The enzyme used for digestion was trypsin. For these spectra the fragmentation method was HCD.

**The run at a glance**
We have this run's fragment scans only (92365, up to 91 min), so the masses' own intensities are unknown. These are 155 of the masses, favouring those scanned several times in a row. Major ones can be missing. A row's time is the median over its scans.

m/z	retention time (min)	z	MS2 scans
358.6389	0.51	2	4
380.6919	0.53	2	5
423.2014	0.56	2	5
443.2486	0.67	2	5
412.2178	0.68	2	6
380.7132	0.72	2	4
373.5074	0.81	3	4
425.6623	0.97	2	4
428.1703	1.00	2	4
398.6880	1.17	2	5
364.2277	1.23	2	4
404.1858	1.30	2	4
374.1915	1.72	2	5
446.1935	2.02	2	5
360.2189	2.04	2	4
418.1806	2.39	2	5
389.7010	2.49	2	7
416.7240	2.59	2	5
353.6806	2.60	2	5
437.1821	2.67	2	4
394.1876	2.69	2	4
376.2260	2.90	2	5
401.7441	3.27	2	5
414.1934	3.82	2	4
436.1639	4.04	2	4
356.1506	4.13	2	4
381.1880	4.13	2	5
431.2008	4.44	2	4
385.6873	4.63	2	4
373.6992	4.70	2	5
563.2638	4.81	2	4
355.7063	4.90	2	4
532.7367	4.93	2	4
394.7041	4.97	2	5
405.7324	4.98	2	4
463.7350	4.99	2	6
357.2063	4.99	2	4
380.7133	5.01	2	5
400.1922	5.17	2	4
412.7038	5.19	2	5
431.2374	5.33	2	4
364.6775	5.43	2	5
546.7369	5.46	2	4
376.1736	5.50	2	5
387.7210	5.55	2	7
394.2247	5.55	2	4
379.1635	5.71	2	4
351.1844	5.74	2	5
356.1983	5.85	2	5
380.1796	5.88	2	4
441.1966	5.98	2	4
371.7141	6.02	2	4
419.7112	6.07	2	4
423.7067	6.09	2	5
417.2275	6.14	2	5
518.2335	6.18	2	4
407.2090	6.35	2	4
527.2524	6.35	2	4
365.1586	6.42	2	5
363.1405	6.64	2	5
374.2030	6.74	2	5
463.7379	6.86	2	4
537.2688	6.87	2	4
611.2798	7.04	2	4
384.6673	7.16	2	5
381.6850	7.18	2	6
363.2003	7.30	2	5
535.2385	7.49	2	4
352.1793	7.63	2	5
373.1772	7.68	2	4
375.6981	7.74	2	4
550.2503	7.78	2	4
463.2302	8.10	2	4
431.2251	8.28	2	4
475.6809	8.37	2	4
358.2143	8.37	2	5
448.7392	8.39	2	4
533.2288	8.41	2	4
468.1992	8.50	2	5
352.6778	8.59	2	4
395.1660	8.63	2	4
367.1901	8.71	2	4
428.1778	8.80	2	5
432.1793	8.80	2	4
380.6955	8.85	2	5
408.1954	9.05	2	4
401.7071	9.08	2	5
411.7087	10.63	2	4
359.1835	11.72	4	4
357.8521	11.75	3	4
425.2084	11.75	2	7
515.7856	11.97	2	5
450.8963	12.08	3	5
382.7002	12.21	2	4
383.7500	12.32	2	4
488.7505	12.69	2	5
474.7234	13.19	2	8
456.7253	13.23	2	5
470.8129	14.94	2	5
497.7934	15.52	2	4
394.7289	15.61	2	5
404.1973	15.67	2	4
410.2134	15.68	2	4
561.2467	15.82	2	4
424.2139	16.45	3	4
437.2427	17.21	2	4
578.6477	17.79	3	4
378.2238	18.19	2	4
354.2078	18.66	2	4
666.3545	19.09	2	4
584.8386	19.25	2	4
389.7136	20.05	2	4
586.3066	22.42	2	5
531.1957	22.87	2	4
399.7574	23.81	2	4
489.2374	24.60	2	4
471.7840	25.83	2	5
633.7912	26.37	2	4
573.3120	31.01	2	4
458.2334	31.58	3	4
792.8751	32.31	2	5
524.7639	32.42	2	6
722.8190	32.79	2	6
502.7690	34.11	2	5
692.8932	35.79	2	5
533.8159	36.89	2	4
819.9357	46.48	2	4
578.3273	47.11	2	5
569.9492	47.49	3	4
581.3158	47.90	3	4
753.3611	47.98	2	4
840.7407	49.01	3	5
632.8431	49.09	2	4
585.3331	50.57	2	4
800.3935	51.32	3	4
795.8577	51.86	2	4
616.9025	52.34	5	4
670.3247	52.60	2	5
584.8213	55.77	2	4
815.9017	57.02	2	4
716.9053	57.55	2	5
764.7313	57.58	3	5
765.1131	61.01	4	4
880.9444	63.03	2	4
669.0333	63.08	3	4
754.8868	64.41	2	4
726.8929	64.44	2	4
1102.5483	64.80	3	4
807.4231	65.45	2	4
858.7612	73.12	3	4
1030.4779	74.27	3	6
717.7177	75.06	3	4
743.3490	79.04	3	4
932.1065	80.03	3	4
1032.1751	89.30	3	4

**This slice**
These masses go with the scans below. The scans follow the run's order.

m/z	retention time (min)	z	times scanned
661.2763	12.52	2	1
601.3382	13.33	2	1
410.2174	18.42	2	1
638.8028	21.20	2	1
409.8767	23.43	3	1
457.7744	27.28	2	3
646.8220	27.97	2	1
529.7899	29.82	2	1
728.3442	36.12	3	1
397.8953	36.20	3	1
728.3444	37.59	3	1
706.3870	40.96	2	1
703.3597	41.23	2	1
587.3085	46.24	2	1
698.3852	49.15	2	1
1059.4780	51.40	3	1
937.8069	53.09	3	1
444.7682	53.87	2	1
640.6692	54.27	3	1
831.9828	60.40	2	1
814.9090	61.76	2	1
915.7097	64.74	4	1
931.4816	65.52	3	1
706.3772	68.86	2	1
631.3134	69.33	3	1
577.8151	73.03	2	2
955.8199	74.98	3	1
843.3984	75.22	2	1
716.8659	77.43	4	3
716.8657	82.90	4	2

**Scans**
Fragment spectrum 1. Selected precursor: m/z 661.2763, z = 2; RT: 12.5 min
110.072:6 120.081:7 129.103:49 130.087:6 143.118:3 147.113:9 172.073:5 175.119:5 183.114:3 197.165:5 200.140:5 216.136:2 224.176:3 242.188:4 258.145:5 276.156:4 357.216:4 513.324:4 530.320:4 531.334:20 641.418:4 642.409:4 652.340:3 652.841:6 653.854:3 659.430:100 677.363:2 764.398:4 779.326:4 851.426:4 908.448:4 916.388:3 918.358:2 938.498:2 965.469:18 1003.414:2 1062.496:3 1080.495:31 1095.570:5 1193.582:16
Peak annotations: 147.113: y1, 276.156: y2, 779.326: y6, 916.388: y7, 1003.414: y8, 172.073: b2, 129.103: y1-H2O, 130.087: y1-NH3, 258.145: y2-H2O, 110.072: imm H, 120.081: imm F
What it could be: {"GNFSHMEDQEK": "probable"}

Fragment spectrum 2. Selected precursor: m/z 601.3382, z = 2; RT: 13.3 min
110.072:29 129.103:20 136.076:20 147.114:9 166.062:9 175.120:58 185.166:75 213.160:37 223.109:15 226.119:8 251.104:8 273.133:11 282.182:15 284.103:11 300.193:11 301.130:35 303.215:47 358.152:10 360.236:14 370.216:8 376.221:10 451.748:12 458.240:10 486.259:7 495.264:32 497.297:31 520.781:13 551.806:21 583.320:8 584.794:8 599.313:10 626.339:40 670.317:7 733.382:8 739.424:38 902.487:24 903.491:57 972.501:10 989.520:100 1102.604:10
Peak annotations: 175.120: y1, 303.215: y2, 360.236: y3, 497.297: y4, 626.339: y5, 739.424: y6, 370.216: y6++, 902.487: y7, 451.748: y7++, 989.520: y8, 495.264: y8++, 1102.604: y9, 551.806: y9++, 213.160: b2, 300.193: b3, 972.501: y8-NH3, 486.259: y8-H2O++, 282.182: b3-H2O, 185.166: a2, 223.109: int. SY-CO, 251.104: int. SY, 110.072: imm H, 136.076: imm Y
What it could be: {"VLSYIEHGKR": "confident"}

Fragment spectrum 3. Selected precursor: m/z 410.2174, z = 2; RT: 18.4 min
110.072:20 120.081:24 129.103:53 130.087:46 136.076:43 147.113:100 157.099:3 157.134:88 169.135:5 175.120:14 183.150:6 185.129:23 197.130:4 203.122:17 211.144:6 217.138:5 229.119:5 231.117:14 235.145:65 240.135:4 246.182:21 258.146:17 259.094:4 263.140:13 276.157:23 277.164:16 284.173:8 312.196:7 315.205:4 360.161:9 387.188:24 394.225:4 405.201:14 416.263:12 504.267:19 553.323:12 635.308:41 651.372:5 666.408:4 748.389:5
Peak annotations: 147.113: y1, 276.157: y2, 405.201: y3, 504.267: y4, 635.308: y5, 748.389: y6, 185.129: b2, 129.103: y1-H2O, 130.087: y1-NH3, 258.146: y2-H2O, 387.188: y3-H2O, 157.134: a2, 203.122: int. MV-CO, 229.119: int. VE, 231.117: int. MV, 259.094: int. EE, 360.161: int. MVE
What it could be: {"ALMVEEK": "confident"}

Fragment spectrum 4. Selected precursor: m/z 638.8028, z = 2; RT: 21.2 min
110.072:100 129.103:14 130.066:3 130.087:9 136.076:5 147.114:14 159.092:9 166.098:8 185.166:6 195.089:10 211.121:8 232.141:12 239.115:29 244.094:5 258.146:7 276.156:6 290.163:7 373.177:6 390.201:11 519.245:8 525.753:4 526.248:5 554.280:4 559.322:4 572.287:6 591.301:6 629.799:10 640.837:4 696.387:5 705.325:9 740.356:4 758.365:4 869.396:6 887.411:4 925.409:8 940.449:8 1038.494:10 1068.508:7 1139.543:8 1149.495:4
Peak annotations: 147.114: y1, 276.156: y2, 390.201: y3, 519.245: y4, 705.325: y5, 925.409: y7, 1038.494: y8, 1139.543: y9, 239.115: b2, 572.287: b5, 758.365: b6, 887.411: b7, 129.103: y1-H2O, 130.087: y1-NH3, 258.146: y2-H2O, 373.177: y3-NH3, 554.280: b5-H2O, 740.356: b6-H2O, 869.396: b7-H2O, 211.121: a2, 629.799: precursor-H2O++, 244.094: int. EN, 110.072: imm H, 136.076: imm Y, 159.092: imm W
What it could be: {"HTLGYWENEK": "confident"}

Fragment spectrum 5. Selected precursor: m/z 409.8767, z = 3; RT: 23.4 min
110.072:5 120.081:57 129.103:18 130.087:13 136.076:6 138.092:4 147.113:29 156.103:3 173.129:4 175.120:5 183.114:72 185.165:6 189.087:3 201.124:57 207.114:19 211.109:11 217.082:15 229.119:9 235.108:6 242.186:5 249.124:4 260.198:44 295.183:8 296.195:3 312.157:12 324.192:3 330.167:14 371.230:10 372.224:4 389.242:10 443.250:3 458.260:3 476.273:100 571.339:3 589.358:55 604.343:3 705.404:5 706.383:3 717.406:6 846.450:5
Peak annotations: 147.113: y1, 717.406: y6, 846.450: y7, 235.108: b2, 129.103: y1-H2O, 130.087: y1-NH3, 207.114: a2, 110.072: imm H, 120.081: imm F
What it could be: {"FSFEAFSHKK": "likely"}

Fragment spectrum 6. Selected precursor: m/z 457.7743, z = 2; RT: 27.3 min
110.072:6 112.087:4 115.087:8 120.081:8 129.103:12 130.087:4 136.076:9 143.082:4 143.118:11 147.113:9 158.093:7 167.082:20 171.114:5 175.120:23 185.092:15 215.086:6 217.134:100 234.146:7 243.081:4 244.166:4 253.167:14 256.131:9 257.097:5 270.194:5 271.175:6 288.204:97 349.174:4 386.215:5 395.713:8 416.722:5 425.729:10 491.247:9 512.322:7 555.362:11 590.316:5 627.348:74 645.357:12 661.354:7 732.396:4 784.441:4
Peak annotations: 175.120: y1, 288.204: y2, 645.357: y5, 270.194: b2, 512.322: b4, 627.348: b5, 158.093: y1-NH3, 271.175: y2-NH3, 784.441: y6-NH3, 253.167: b2-NH3, 112.087: imm R-NH3
What it could be: {"IRIEDIR": "unlikely", "RIIEDLR": "unlikely"}

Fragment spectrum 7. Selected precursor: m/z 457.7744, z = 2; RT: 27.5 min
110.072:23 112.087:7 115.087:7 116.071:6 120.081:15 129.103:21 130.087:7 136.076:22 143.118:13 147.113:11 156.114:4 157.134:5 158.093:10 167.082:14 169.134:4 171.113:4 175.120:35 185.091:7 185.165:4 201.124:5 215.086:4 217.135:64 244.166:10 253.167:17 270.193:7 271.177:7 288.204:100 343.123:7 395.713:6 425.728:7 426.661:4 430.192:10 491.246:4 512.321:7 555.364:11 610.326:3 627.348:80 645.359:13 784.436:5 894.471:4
Peak annotations: 175.120: y1, 288.204: y2, 645.359: y5, 270.193: b2, 512.321: b4, 627.348: b5, 158.093: y1-NH3, 271.177: y2-NH3, 784.436: y6-NH3, 253.167: b2-NH3, 610.326: b5-NH3, 112.087: imm R-NH3
What it could be: {"IRIEDIR": "possible", "RIIEDLR": "unlikely"}

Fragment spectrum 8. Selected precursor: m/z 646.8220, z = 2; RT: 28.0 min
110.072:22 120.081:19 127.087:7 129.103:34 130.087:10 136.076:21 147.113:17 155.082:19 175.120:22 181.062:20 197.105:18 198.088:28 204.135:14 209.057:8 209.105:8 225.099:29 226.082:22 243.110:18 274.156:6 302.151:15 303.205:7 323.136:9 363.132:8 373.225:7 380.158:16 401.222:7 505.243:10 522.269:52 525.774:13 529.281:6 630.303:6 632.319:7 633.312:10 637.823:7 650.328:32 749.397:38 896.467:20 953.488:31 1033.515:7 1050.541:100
Peak annotations: 175.120: y1, 522.269: y4, 650.328: y5, 749.397: y6, 896.467: y7, 953.488: y8, 1050.541: y9, 525.774: y9++, 243.110: b2, 505.243: y4-NH3, 632.319: y5-H2O, 1033.515: y9-NH3, 225.099: b2-H2O, 226.082: b2-NH3, 323.136: b3-NH3, 380.158: b4-NH3, 637.823: precursor-H2O++, 127.087: int. PG-CO, 155.082: int. PG, 302.151: int. PGF, 401.222: int. PGFV, 529.281: int. PGFVQ, 120.081: imm F, 136.076: imm Y
What it could be: {"QNPGFVQPSYR": "confident"}

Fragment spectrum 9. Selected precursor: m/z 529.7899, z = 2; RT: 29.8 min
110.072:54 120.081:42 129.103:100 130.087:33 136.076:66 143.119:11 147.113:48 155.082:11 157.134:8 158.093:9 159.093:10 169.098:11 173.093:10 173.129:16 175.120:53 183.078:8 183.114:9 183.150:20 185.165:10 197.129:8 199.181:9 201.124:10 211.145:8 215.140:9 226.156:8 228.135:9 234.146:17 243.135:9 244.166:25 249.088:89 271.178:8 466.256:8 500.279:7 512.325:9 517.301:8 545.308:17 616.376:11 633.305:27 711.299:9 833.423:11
Peak annotations: 147.113: y1, 517.301: y4, 616.376: y5, 129.103: y1-H2O, 130.087: y1-NH3, 500.279: y4-NH3, 183.078: b2-H2O, 173.093: a2
What it could be: {"EAEIVELQK": "probable"}

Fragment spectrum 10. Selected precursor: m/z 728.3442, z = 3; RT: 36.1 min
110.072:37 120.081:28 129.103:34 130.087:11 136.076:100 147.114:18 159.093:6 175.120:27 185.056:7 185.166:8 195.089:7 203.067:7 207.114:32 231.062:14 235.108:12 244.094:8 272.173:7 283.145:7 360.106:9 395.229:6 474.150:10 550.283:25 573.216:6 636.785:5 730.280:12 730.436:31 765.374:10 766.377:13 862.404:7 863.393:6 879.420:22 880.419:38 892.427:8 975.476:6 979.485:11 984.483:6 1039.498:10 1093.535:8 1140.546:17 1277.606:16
Peak annotations: 175.120: y1, 272.173: y2, 892.427: y7, 1039.498: y8, 1140.546: y9, 1277.606: y10, 235.108: b2, 207.114: a2, 185.056: int. SN[Deamidated]-H2O, 203.067: int. SN[Deamidated], 110.072: imm H, 120.081: imm F, 136.076: imm Y
What it could be: {"YANSN[Deamidated]IEIHTFNQSQYPR": "possible", "YAN[Deamidated]SNIEIHTFNQSQYPR": "possible"}
These differ only in where the modification sits.

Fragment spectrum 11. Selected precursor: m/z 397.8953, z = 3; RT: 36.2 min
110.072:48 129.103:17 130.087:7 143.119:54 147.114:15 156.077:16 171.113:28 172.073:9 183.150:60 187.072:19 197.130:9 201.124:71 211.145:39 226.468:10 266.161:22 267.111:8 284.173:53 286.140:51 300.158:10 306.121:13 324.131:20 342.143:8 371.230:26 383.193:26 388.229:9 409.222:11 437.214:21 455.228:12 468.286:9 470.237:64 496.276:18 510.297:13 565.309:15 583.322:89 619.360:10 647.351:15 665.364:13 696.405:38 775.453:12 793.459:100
Peak annotations: 147.114: y1, 284.173: y2, 470.237: y4, 583.322: y5, 696.405: y6, 793.459: y7, 171.113: b2, 286.140: b3, 496.276: b5, 129.103: y1-H2O, 130.087: y1-NH3, 266.161: y2-H2O, 565.309: y5-H2O, 775.453: y7-H2O, 388.229: y7-H2O++, 143.119: a2, 468.286: a5, 183.150: int. IP-CO, 187.072: int. AD, 211.145: int. IP, 267.111: int. EH, 300.158: int. ADI, 306.121: int. GEH-H2O, 324.131: int. GEH, 437.214: int. LGEH, 510.297: int. PLLGE, 647.351: int. PLLGEH, 110.072: imm H
What it could be: {"VADIPLLGEHK": "confident"}

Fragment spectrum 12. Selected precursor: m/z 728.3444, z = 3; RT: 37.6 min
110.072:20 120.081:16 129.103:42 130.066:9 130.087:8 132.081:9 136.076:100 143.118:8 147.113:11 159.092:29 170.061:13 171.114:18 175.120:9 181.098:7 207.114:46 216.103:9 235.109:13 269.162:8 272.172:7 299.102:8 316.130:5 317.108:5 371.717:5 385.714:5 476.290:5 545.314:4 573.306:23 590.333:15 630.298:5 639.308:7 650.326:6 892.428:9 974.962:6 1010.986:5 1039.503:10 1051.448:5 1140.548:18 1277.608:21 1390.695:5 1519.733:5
Peak annotations: 175.120: y1, 272.172: y2, 650.326: y5, 892.428: y7, 1039.503: y8, 1140.548: y9, 1277.608: y10, 639.308: y10++, 1390.695: y11, 1519.733: y12, 974.962: y16++, 235.109: b2, 630.298: y10-H2O++, 207.114: a2, 299.102: int. N[Deamidated]SN-H2O, 317.108: int. N[Deamidated]SN, 110.072: imm H, 120.081: imm F, 136.076: imm Y
What it could be: {"YAN[Deamidated]SNIEIHTFNQSQYPR": "possible", "YANSN[Deamidated]IEIHTFNQSQYPR": "possible"}
These differ only in where the modification sits.

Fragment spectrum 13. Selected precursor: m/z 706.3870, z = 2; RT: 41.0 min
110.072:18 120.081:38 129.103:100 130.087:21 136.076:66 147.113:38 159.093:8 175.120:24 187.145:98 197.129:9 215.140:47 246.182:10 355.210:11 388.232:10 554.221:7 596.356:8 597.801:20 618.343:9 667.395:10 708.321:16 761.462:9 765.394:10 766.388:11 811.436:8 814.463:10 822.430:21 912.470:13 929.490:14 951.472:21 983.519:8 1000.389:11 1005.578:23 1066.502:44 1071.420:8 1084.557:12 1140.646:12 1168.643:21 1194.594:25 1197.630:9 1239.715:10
Peak annotations: 147.113: y1, 912.470: y8, 1084.557: y10, 1197.630: y11, 215.140: b2, 129.103: y1-H2O, 130.087: y1-NH3, 197.129: b2-H2O, 187.145: a2, 136.076: imm Y
What it could be: {"TLLTATGETITYK": "confident"}

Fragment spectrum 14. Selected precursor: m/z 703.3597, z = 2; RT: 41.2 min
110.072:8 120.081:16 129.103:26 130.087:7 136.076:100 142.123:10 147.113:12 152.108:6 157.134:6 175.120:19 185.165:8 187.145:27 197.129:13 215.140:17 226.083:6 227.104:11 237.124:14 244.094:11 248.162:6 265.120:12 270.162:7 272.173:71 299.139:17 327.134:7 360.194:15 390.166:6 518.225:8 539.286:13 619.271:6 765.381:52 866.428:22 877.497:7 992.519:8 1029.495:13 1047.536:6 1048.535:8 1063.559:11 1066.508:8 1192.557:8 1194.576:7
Peak annotations: 175.120: y1, 877.497: y8, 992.519: y9, 1063.559: y10, 244.094: b2, 226.083: b2-H2O, 120.081: imm F
What it could be: {"ENVADAQATFLAR": "probable"}
Likely interfering peptide: LTYYTPEYQTK, charge 2, m/z 703.84; its peaks: 147.113: y1, 215.140: b2, 248.162: y2, 539.286: y4, 765.381: y6, 866.428: y7, 1029.495: y8, 1192.557: y9

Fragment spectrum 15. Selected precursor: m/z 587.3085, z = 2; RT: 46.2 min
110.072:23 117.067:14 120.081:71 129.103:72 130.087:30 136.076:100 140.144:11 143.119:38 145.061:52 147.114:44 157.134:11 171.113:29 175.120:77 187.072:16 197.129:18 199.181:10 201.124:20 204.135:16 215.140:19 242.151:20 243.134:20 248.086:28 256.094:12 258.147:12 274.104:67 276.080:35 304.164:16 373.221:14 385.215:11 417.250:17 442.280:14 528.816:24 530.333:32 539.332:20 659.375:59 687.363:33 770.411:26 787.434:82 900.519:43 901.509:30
Peak annotations: 175.120: y1, 304.164: y2, 417.250: y3, 530.333: y4, 659.375: y5, 787.434: y6, 900.519: y7, 145.061: b2, 274.104: b3, 770.411: y6-NH3, 385.215: y6-H2O++, 256.094: b3-H2O, 117.067: a2
What it could be: {"SGELQELLER": "confident"}

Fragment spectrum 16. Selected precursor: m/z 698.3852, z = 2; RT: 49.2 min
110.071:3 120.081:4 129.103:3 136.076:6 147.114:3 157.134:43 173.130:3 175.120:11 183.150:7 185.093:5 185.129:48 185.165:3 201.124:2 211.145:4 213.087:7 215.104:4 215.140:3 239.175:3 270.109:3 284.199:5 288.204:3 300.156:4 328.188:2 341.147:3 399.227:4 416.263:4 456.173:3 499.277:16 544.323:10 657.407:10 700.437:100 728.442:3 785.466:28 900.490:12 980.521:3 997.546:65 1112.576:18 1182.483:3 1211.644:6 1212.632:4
Peak annotations: 175.120: y1, 288.204: y2, 416.263: y3, 544.323: y4, 657.407: y5, 728.442: y6, 785.466: y7, 900.490: y8, 997.546: y9, 499.277: y9++, 1112.576: y10, 1211.644: y11, 185.129: b2, 284.199: b3, 399.227: b4, 157.134: a2, 185.093: int. DP-CO, 213.087: int. DP, 215.104: int. VD, 270.109: int. PDG, 328.188: int. LVD, 341.147: int. PDGA
What it could be: {"ALVDPDGALQQIR": "confident"}

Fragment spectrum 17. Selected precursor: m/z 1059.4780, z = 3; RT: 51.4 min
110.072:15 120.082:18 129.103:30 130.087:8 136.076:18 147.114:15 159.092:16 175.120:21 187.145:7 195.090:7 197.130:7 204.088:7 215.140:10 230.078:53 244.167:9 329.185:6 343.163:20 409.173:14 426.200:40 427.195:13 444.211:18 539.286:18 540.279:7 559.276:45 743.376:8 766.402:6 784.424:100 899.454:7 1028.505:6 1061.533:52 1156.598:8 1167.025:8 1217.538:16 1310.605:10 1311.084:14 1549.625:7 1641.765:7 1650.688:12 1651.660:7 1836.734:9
Peak annotations: 147.114: y1, 559.276: y5, 784.424: y7, 899.454: y8, 1156.598: y10, 1217.538: y22++, 230.078: b2, 343.163: b3, 444.211: b4, 743.376: b6, 129.103: y1-H2O, 130.087: y1-NH3, 329.185: y3-H2O, 426.200: b4-H2O, 539.286: b5-H2O, 187.145: int. LT-CO, 197.130: int. LT-H2O, 215.140: int. LT, 159.092: imm W
What it could be: {"DNLTLWTSDMQDDGADEIKEDPKPDEAK": "probable"}

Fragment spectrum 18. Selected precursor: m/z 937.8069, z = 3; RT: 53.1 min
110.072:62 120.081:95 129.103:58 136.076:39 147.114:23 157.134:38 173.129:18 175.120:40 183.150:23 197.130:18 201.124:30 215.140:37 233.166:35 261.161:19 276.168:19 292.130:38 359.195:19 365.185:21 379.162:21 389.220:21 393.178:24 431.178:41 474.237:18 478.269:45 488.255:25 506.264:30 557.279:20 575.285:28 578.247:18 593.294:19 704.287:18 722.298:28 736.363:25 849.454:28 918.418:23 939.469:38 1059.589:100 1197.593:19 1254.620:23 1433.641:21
Peak annotations: none
What it could be: no reliable match

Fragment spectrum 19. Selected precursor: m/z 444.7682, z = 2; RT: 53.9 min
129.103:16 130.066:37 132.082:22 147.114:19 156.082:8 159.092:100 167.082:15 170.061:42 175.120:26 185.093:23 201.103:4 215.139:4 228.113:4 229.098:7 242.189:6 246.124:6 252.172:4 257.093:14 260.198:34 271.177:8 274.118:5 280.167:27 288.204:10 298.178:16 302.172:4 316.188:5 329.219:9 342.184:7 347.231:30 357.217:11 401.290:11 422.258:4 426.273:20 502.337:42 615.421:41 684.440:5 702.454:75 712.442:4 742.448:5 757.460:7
Peak annotations: 175.120: y1, 288.204: y2, 401.290: y3, 502.337: y4, 615.421: y5, 702.454: y6, 274.118: b2, 271.177: y2-NH3, 684.440: y6-H2O, 246.124: a2, 215.139: int. LT, 302.172: int. SLT, 159.092: imm W
What it could be: {"WSLTLLR": "confident"}

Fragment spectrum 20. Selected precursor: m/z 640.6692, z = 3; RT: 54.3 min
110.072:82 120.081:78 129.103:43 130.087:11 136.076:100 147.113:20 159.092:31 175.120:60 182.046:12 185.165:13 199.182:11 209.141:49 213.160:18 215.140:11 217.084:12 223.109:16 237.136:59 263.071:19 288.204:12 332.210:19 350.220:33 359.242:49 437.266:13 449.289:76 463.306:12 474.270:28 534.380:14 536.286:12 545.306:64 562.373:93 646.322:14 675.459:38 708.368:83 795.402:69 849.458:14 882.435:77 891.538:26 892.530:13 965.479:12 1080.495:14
Peak annotations: 175.120: y1, 288.204: y2, 359.242: y3, 474.270: y4, 545.306: y5, 708.368: y6, 795.402: y7, 882.435: y8, 237.136: b2, 350.220: b3, 449.289: b4, 562.373: b5, 675.459: b6, 891.538: b8, 965.479: y9-CH4SO, 1080.495: y10-CH4SO, 332.210: b3-H2O, 437.266: b8-H2O++, 209.141: a2, 534.380: a5, 185.165: int. VL-CO, 213.160: int. VL, 215.140: int. LT, 217.084: int. TD, 263.071: int. DM[Oxidation], 110.072: imm H, 136.076: imm Y
What it could be: {"HVLVILTDM[Oxidation]SSYADALR": "confident"}

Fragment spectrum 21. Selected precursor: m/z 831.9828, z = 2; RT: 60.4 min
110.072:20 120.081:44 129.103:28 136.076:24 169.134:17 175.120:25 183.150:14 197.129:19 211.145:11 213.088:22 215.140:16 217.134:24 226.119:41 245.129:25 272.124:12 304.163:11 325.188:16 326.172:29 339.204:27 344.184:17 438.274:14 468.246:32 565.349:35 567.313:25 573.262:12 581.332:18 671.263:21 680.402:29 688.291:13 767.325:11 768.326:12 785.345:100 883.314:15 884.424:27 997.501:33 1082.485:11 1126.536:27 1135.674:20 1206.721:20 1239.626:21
Peak annotations: 565.349: y5, 1135.674: y11, 1206.721: y12, 344.184: b3, 129.103: y1-H2O, 213.088: b2-H2O, 326.172: b3-H2O, 567.313: b6-H2O, 110.072: imm H, 120.081: imm F
What it could be: {"ETLIAGGPFVLPLAHK": "probable"}

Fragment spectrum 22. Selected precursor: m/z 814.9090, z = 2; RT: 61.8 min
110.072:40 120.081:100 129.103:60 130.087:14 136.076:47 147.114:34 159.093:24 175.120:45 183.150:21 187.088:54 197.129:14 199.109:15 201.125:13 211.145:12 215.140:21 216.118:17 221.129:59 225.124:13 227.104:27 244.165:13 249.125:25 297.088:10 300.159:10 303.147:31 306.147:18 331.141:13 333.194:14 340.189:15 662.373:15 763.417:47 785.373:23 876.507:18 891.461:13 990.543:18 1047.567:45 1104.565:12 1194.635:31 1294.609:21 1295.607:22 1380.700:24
Peak annotations: 175.120: y1, 662.373: y6, 763.417: y7, 876.507: y8, 990.543: y9, 1047.567: y10, 1194.635: y11, 1380.700: y13, 249.125: b2, 306.147: b3, 221.129: a2, 197.129: int. IT-H2O, 215.140: int. IT, 120.081: imm F
What it could be: {"TFGEFGNITSAVVMR": "confident"}

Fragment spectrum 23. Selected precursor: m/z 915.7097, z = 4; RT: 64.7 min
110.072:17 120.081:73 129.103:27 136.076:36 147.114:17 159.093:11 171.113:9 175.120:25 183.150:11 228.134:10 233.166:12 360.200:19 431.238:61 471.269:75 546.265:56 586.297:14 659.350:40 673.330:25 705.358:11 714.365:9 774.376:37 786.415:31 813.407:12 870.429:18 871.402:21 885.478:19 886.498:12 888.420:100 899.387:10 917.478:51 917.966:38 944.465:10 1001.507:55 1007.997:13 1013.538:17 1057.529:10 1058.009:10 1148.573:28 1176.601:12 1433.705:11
Peak annotations: 175.120: y1, 471.269: y4, 586.297: y5, 673.330: y6, 786.415: y7, 885.478: y8, 1013.538: y9, 1176.601: y10, 1433.705: y13, 228.134: b2, 813.407: b15++, 870.429: b16++, 1007.997: b18++, 1057.529: b19++, 110.072: imm H, 120.081: imm F, 136.076: imm Y
What it could be: {"QVHPDKNPNDPLAAQNFQVLGEAYQVLSDPAQR": "probable"}

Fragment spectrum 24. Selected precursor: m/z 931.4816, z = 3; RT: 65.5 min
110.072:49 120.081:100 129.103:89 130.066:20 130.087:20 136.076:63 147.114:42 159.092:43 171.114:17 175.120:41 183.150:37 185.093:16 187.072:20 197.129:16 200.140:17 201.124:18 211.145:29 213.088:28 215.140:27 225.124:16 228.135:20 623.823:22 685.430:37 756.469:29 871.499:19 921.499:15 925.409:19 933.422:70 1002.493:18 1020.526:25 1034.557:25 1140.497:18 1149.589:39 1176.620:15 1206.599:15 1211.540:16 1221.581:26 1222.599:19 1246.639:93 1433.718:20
Peak annotations: 147.114: y1, 685.430: y6, 756.469: y7, 871.499: y8, 1034.557: y9, 1149.589: y10, 1246.639: y11, 623.823: y11++, 187.072: b2, 1020.526: b11, 1206.599: b12, 1433.718: b14, 129.103: y1-H2O, 130.087: y1-NH3, 171.114: int. AV, 183.150: int. IP-CO, 185.093: int. PD-CO, 200.140: int. LN-CO, 211.145: int. IP, 213.088: int. PD, 228.135: int. LN, 110.072: imm H, 136.076: imm Y, 159.092: imm W
What it could be: {"EGAPTAVSHGLWLNIPDYDAPTQLVK": "possible", "EGVPTAASHGLWLNIPDYDAPTQLVK": "unlikely"}
Different peptides fit this precursor.

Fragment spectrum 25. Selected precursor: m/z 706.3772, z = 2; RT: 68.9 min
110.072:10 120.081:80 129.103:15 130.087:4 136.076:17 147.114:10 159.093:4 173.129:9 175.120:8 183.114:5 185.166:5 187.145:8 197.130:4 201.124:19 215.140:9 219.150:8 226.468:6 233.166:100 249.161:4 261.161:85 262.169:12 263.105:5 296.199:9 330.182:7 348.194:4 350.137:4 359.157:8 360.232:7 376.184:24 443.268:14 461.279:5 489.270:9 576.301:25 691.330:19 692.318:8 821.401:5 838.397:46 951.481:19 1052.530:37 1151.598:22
Peak annotations: 147.114: y1, 376.184: y3, 489.270: y4, 576.301: y5, 691.330: y6, 838.397: y7, 951.481: y8, 1052.530: y9, 1151.598: y10, 261.161: b2, 360.232: b3, 461.279: b4, 129.103: y1-H2O, 130.087: y1-NH3, 359.157: y3-NH3, 443.268: b4-H2O, 233.166: a2, 173.129: int. VT-CO, 183.114: int. VT-H2O, 187.145: int. TI-CO, 197.130: int. TI-H2O, 201.124: int. VT, 215.140: int. TI, 263.105: int. FD, 330.182: int. FVT-H2O, 348.194: int. FVT, 350.137: int. FDS, 120.081: imm F
What it could be: {"LFVTIFDSLNDK": "confident"}

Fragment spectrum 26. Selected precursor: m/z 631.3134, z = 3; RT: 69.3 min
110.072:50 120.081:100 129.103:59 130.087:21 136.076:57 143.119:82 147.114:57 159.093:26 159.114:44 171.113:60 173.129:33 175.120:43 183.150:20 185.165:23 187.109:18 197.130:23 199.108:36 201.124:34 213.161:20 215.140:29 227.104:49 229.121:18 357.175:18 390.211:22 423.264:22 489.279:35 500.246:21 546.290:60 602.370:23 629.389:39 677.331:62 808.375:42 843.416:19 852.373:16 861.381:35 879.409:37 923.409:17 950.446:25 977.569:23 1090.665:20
Peak annotations: 147.114: y1, 546.290: y5, 677.331: y6, 808.375: y7, 879.409: y8, 950.446: y9, 187.109: b2, 500.246: b5, 843.416: b8, 129.103: y1-H2O, 130.087: y1-NH3, 159.114: a2
What it could be: {"SVQNAITEVAAMMGENVK": "confident"}

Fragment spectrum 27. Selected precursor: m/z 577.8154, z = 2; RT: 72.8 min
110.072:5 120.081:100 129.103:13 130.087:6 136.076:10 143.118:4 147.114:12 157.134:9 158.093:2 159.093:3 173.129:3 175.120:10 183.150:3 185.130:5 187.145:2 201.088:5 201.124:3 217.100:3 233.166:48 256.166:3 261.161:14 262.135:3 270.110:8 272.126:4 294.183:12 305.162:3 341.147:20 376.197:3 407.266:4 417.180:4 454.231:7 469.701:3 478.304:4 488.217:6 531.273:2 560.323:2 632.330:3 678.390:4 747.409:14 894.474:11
Peak annotations: none
What it could be: unidentified

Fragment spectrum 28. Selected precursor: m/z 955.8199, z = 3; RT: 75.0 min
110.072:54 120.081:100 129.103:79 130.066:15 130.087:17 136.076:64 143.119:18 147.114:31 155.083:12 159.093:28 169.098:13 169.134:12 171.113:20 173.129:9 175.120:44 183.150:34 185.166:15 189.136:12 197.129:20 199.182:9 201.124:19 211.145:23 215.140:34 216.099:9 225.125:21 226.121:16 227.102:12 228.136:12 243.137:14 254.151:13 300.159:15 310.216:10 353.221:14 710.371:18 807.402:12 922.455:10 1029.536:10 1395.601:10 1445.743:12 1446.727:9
Peak annotations: 175.120: y1, 807.402: y6, 710.371: y11++, 243.137: b2, 300.159: b3, 1445.743: b13, 1029.536: b18++, 225.125: b2-H2O, 215.140: a2, 120.081: imm F
What it could be: {"LEGERDITLGFVDLLRDDFIEQDR at M+1": "possible"}

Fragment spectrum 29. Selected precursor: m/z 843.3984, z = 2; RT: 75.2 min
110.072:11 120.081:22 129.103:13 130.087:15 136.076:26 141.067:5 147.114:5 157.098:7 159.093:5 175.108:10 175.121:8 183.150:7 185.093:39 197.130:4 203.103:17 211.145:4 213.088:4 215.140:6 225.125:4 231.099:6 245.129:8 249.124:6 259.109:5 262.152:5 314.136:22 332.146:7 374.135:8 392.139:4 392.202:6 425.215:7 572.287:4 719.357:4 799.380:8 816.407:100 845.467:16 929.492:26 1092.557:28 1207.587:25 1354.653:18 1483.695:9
Peak annotations: 175.121: y1, 262.152: y2, 425.215: y3, 572.287: y4, 719.357: y5, 816.407: y6, 929.492: y7, 1092.557: y8, 1207.587: y9, 1354.653: y10, 1483.695: y11, 203.103: b2, 332.146: b3, 245.129: y2-NH3, 799.380: y6-NH3, 185.093: b2-H2O, 314.136: b3-H2O, 175.108: a2, 183.150: int. LP-CO, 211.145: int. LP, 213.088: int. TE-H2O, 231.099: int. TE, 120.081: imm F, 136.076: imm Y
What it could be: {"TTEFDYLPFFYSR": "confident"}

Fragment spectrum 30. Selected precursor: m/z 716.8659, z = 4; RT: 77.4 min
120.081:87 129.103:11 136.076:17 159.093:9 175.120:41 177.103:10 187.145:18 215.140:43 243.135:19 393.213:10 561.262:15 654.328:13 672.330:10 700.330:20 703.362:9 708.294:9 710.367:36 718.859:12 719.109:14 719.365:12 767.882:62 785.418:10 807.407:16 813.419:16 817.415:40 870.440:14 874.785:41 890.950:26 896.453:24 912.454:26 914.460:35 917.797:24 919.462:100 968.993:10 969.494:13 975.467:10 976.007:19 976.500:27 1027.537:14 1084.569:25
Peak annotations: 175.120: y1, 807.407: y6, 710.367: y11++, 767.882: y12++, 817.415: y13++, 890.950: y14++, 919.462: y15++, 976.007: y16++, 874.785: y22+++, 917.797: y23+++, 243.135: b2, 700.330: b6, 813.419: b7, 914.460: b8, 1027.537: b9, 1084.569: b10, 896.453: b8-H2O, 215.140: a2, 672.330: a6, 785.418: a7, 120.081: imm F, 976.500: y16++ isotope
What it could be: {"LEGERDITLGFVDLLRDDFIEQDR": "confident"}

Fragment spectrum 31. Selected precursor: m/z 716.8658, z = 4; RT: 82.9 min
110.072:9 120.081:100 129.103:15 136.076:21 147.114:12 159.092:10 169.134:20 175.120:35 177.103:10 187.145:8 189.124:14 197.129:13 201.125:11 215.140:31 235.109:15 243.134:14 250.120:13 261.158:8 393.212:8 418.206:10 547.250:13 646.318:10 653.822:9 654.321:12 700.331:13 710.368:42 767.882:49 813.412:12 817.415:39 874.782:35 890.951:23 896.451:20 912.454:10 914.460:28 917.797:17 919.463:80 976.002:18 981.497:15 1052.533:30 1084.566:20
Same precursor as scan 30, but 5 min later. The peaks in common include that scan's y11++, y12++, y13++, y14++, y15++, y16++, y22+++ and y23+++.
Peak annotations: 175.120: y1, 418.206: y3, 547.250: y4, 653.822: y10++, 710.368: y11++, 767.882: y12++, 817.415: y13++, 890.951: y14++, 919.463: y15++, 976.002: y16++, 874.782: y22+++, 917.797: y23+++, 243.134: b2, 700.331: b6, 813.412: b7, 914.460: b8, 1084.566: b10, 896.451: b8-H2O, 215.140: a2, 120.081: imm F, 654.321: y10++ isotope
What it could be: {"LEGERDITLGFVDLLRDDFIEQDR": "confident"}

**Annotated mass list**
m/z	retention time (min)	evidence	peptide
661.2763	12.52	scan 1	GNFSHMEDQEK
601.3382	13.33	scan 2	VLSYIEHGKR
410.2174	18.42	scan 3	ALMVEEK
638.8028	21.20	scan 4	HTLGYWENEK
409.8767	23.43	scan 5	FSFEAFSHKK (uncertain)
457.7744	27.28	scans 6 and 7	IRIEDIR (only a guess)
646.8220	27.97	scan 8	QNPGFVQPSYR
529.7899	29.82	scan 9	EAEIVELQK
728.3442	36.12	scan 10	YANSN[Deamidated]IEIHTFNQSQYPR (site uncertain)
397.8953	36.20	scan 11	VADIPLLGEHK
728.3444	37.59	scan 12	YAN[Deamidated]SNIEIHTFNQSQYPR (site uncertain)
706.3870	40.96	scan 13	TLLTATGETITYK
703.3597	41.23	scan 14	ENVADAQATFLAR
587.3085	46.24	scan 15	SGELQELLER
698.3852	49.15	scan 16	ALVDPDGALQQIR
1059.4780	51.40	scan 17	DNLTLWTSDMQDDGADEIKEDPKPDEAK
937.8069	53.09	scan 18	unlabelled
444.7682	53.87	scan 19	WSLTLLR
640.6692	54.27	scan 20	HVLVILTDM[Oxidation]SSYADALR
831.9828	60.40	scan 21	ETLIAGGPFVLPLAHK
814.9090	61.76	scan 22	TFGEFGNITSAVVMR
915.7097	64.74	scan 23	QVHPDKNPNDPLAAQNFQVLGEAYQVLSDPAQR
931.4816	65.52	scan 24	EGAPTAVSHGLWLNIPDYDAPTQLVK (uncertain)
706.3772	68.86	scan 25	LFVTIFDSLNDK
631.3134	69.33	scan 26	SVQNAITEVAAMMGENVK
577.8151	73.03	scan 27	unlabelled
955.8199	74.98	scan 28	LEGERDITLGFVDLLRDDFIEQDR at M+1 (uncertain)
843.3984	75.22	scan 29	TTEFDYLPFFYSR
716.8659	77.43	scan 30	LEGERDITLGFVDLLRDDFIEQDR
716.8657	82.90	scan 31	LEGERDITLGFVDLLRDDFIEQDR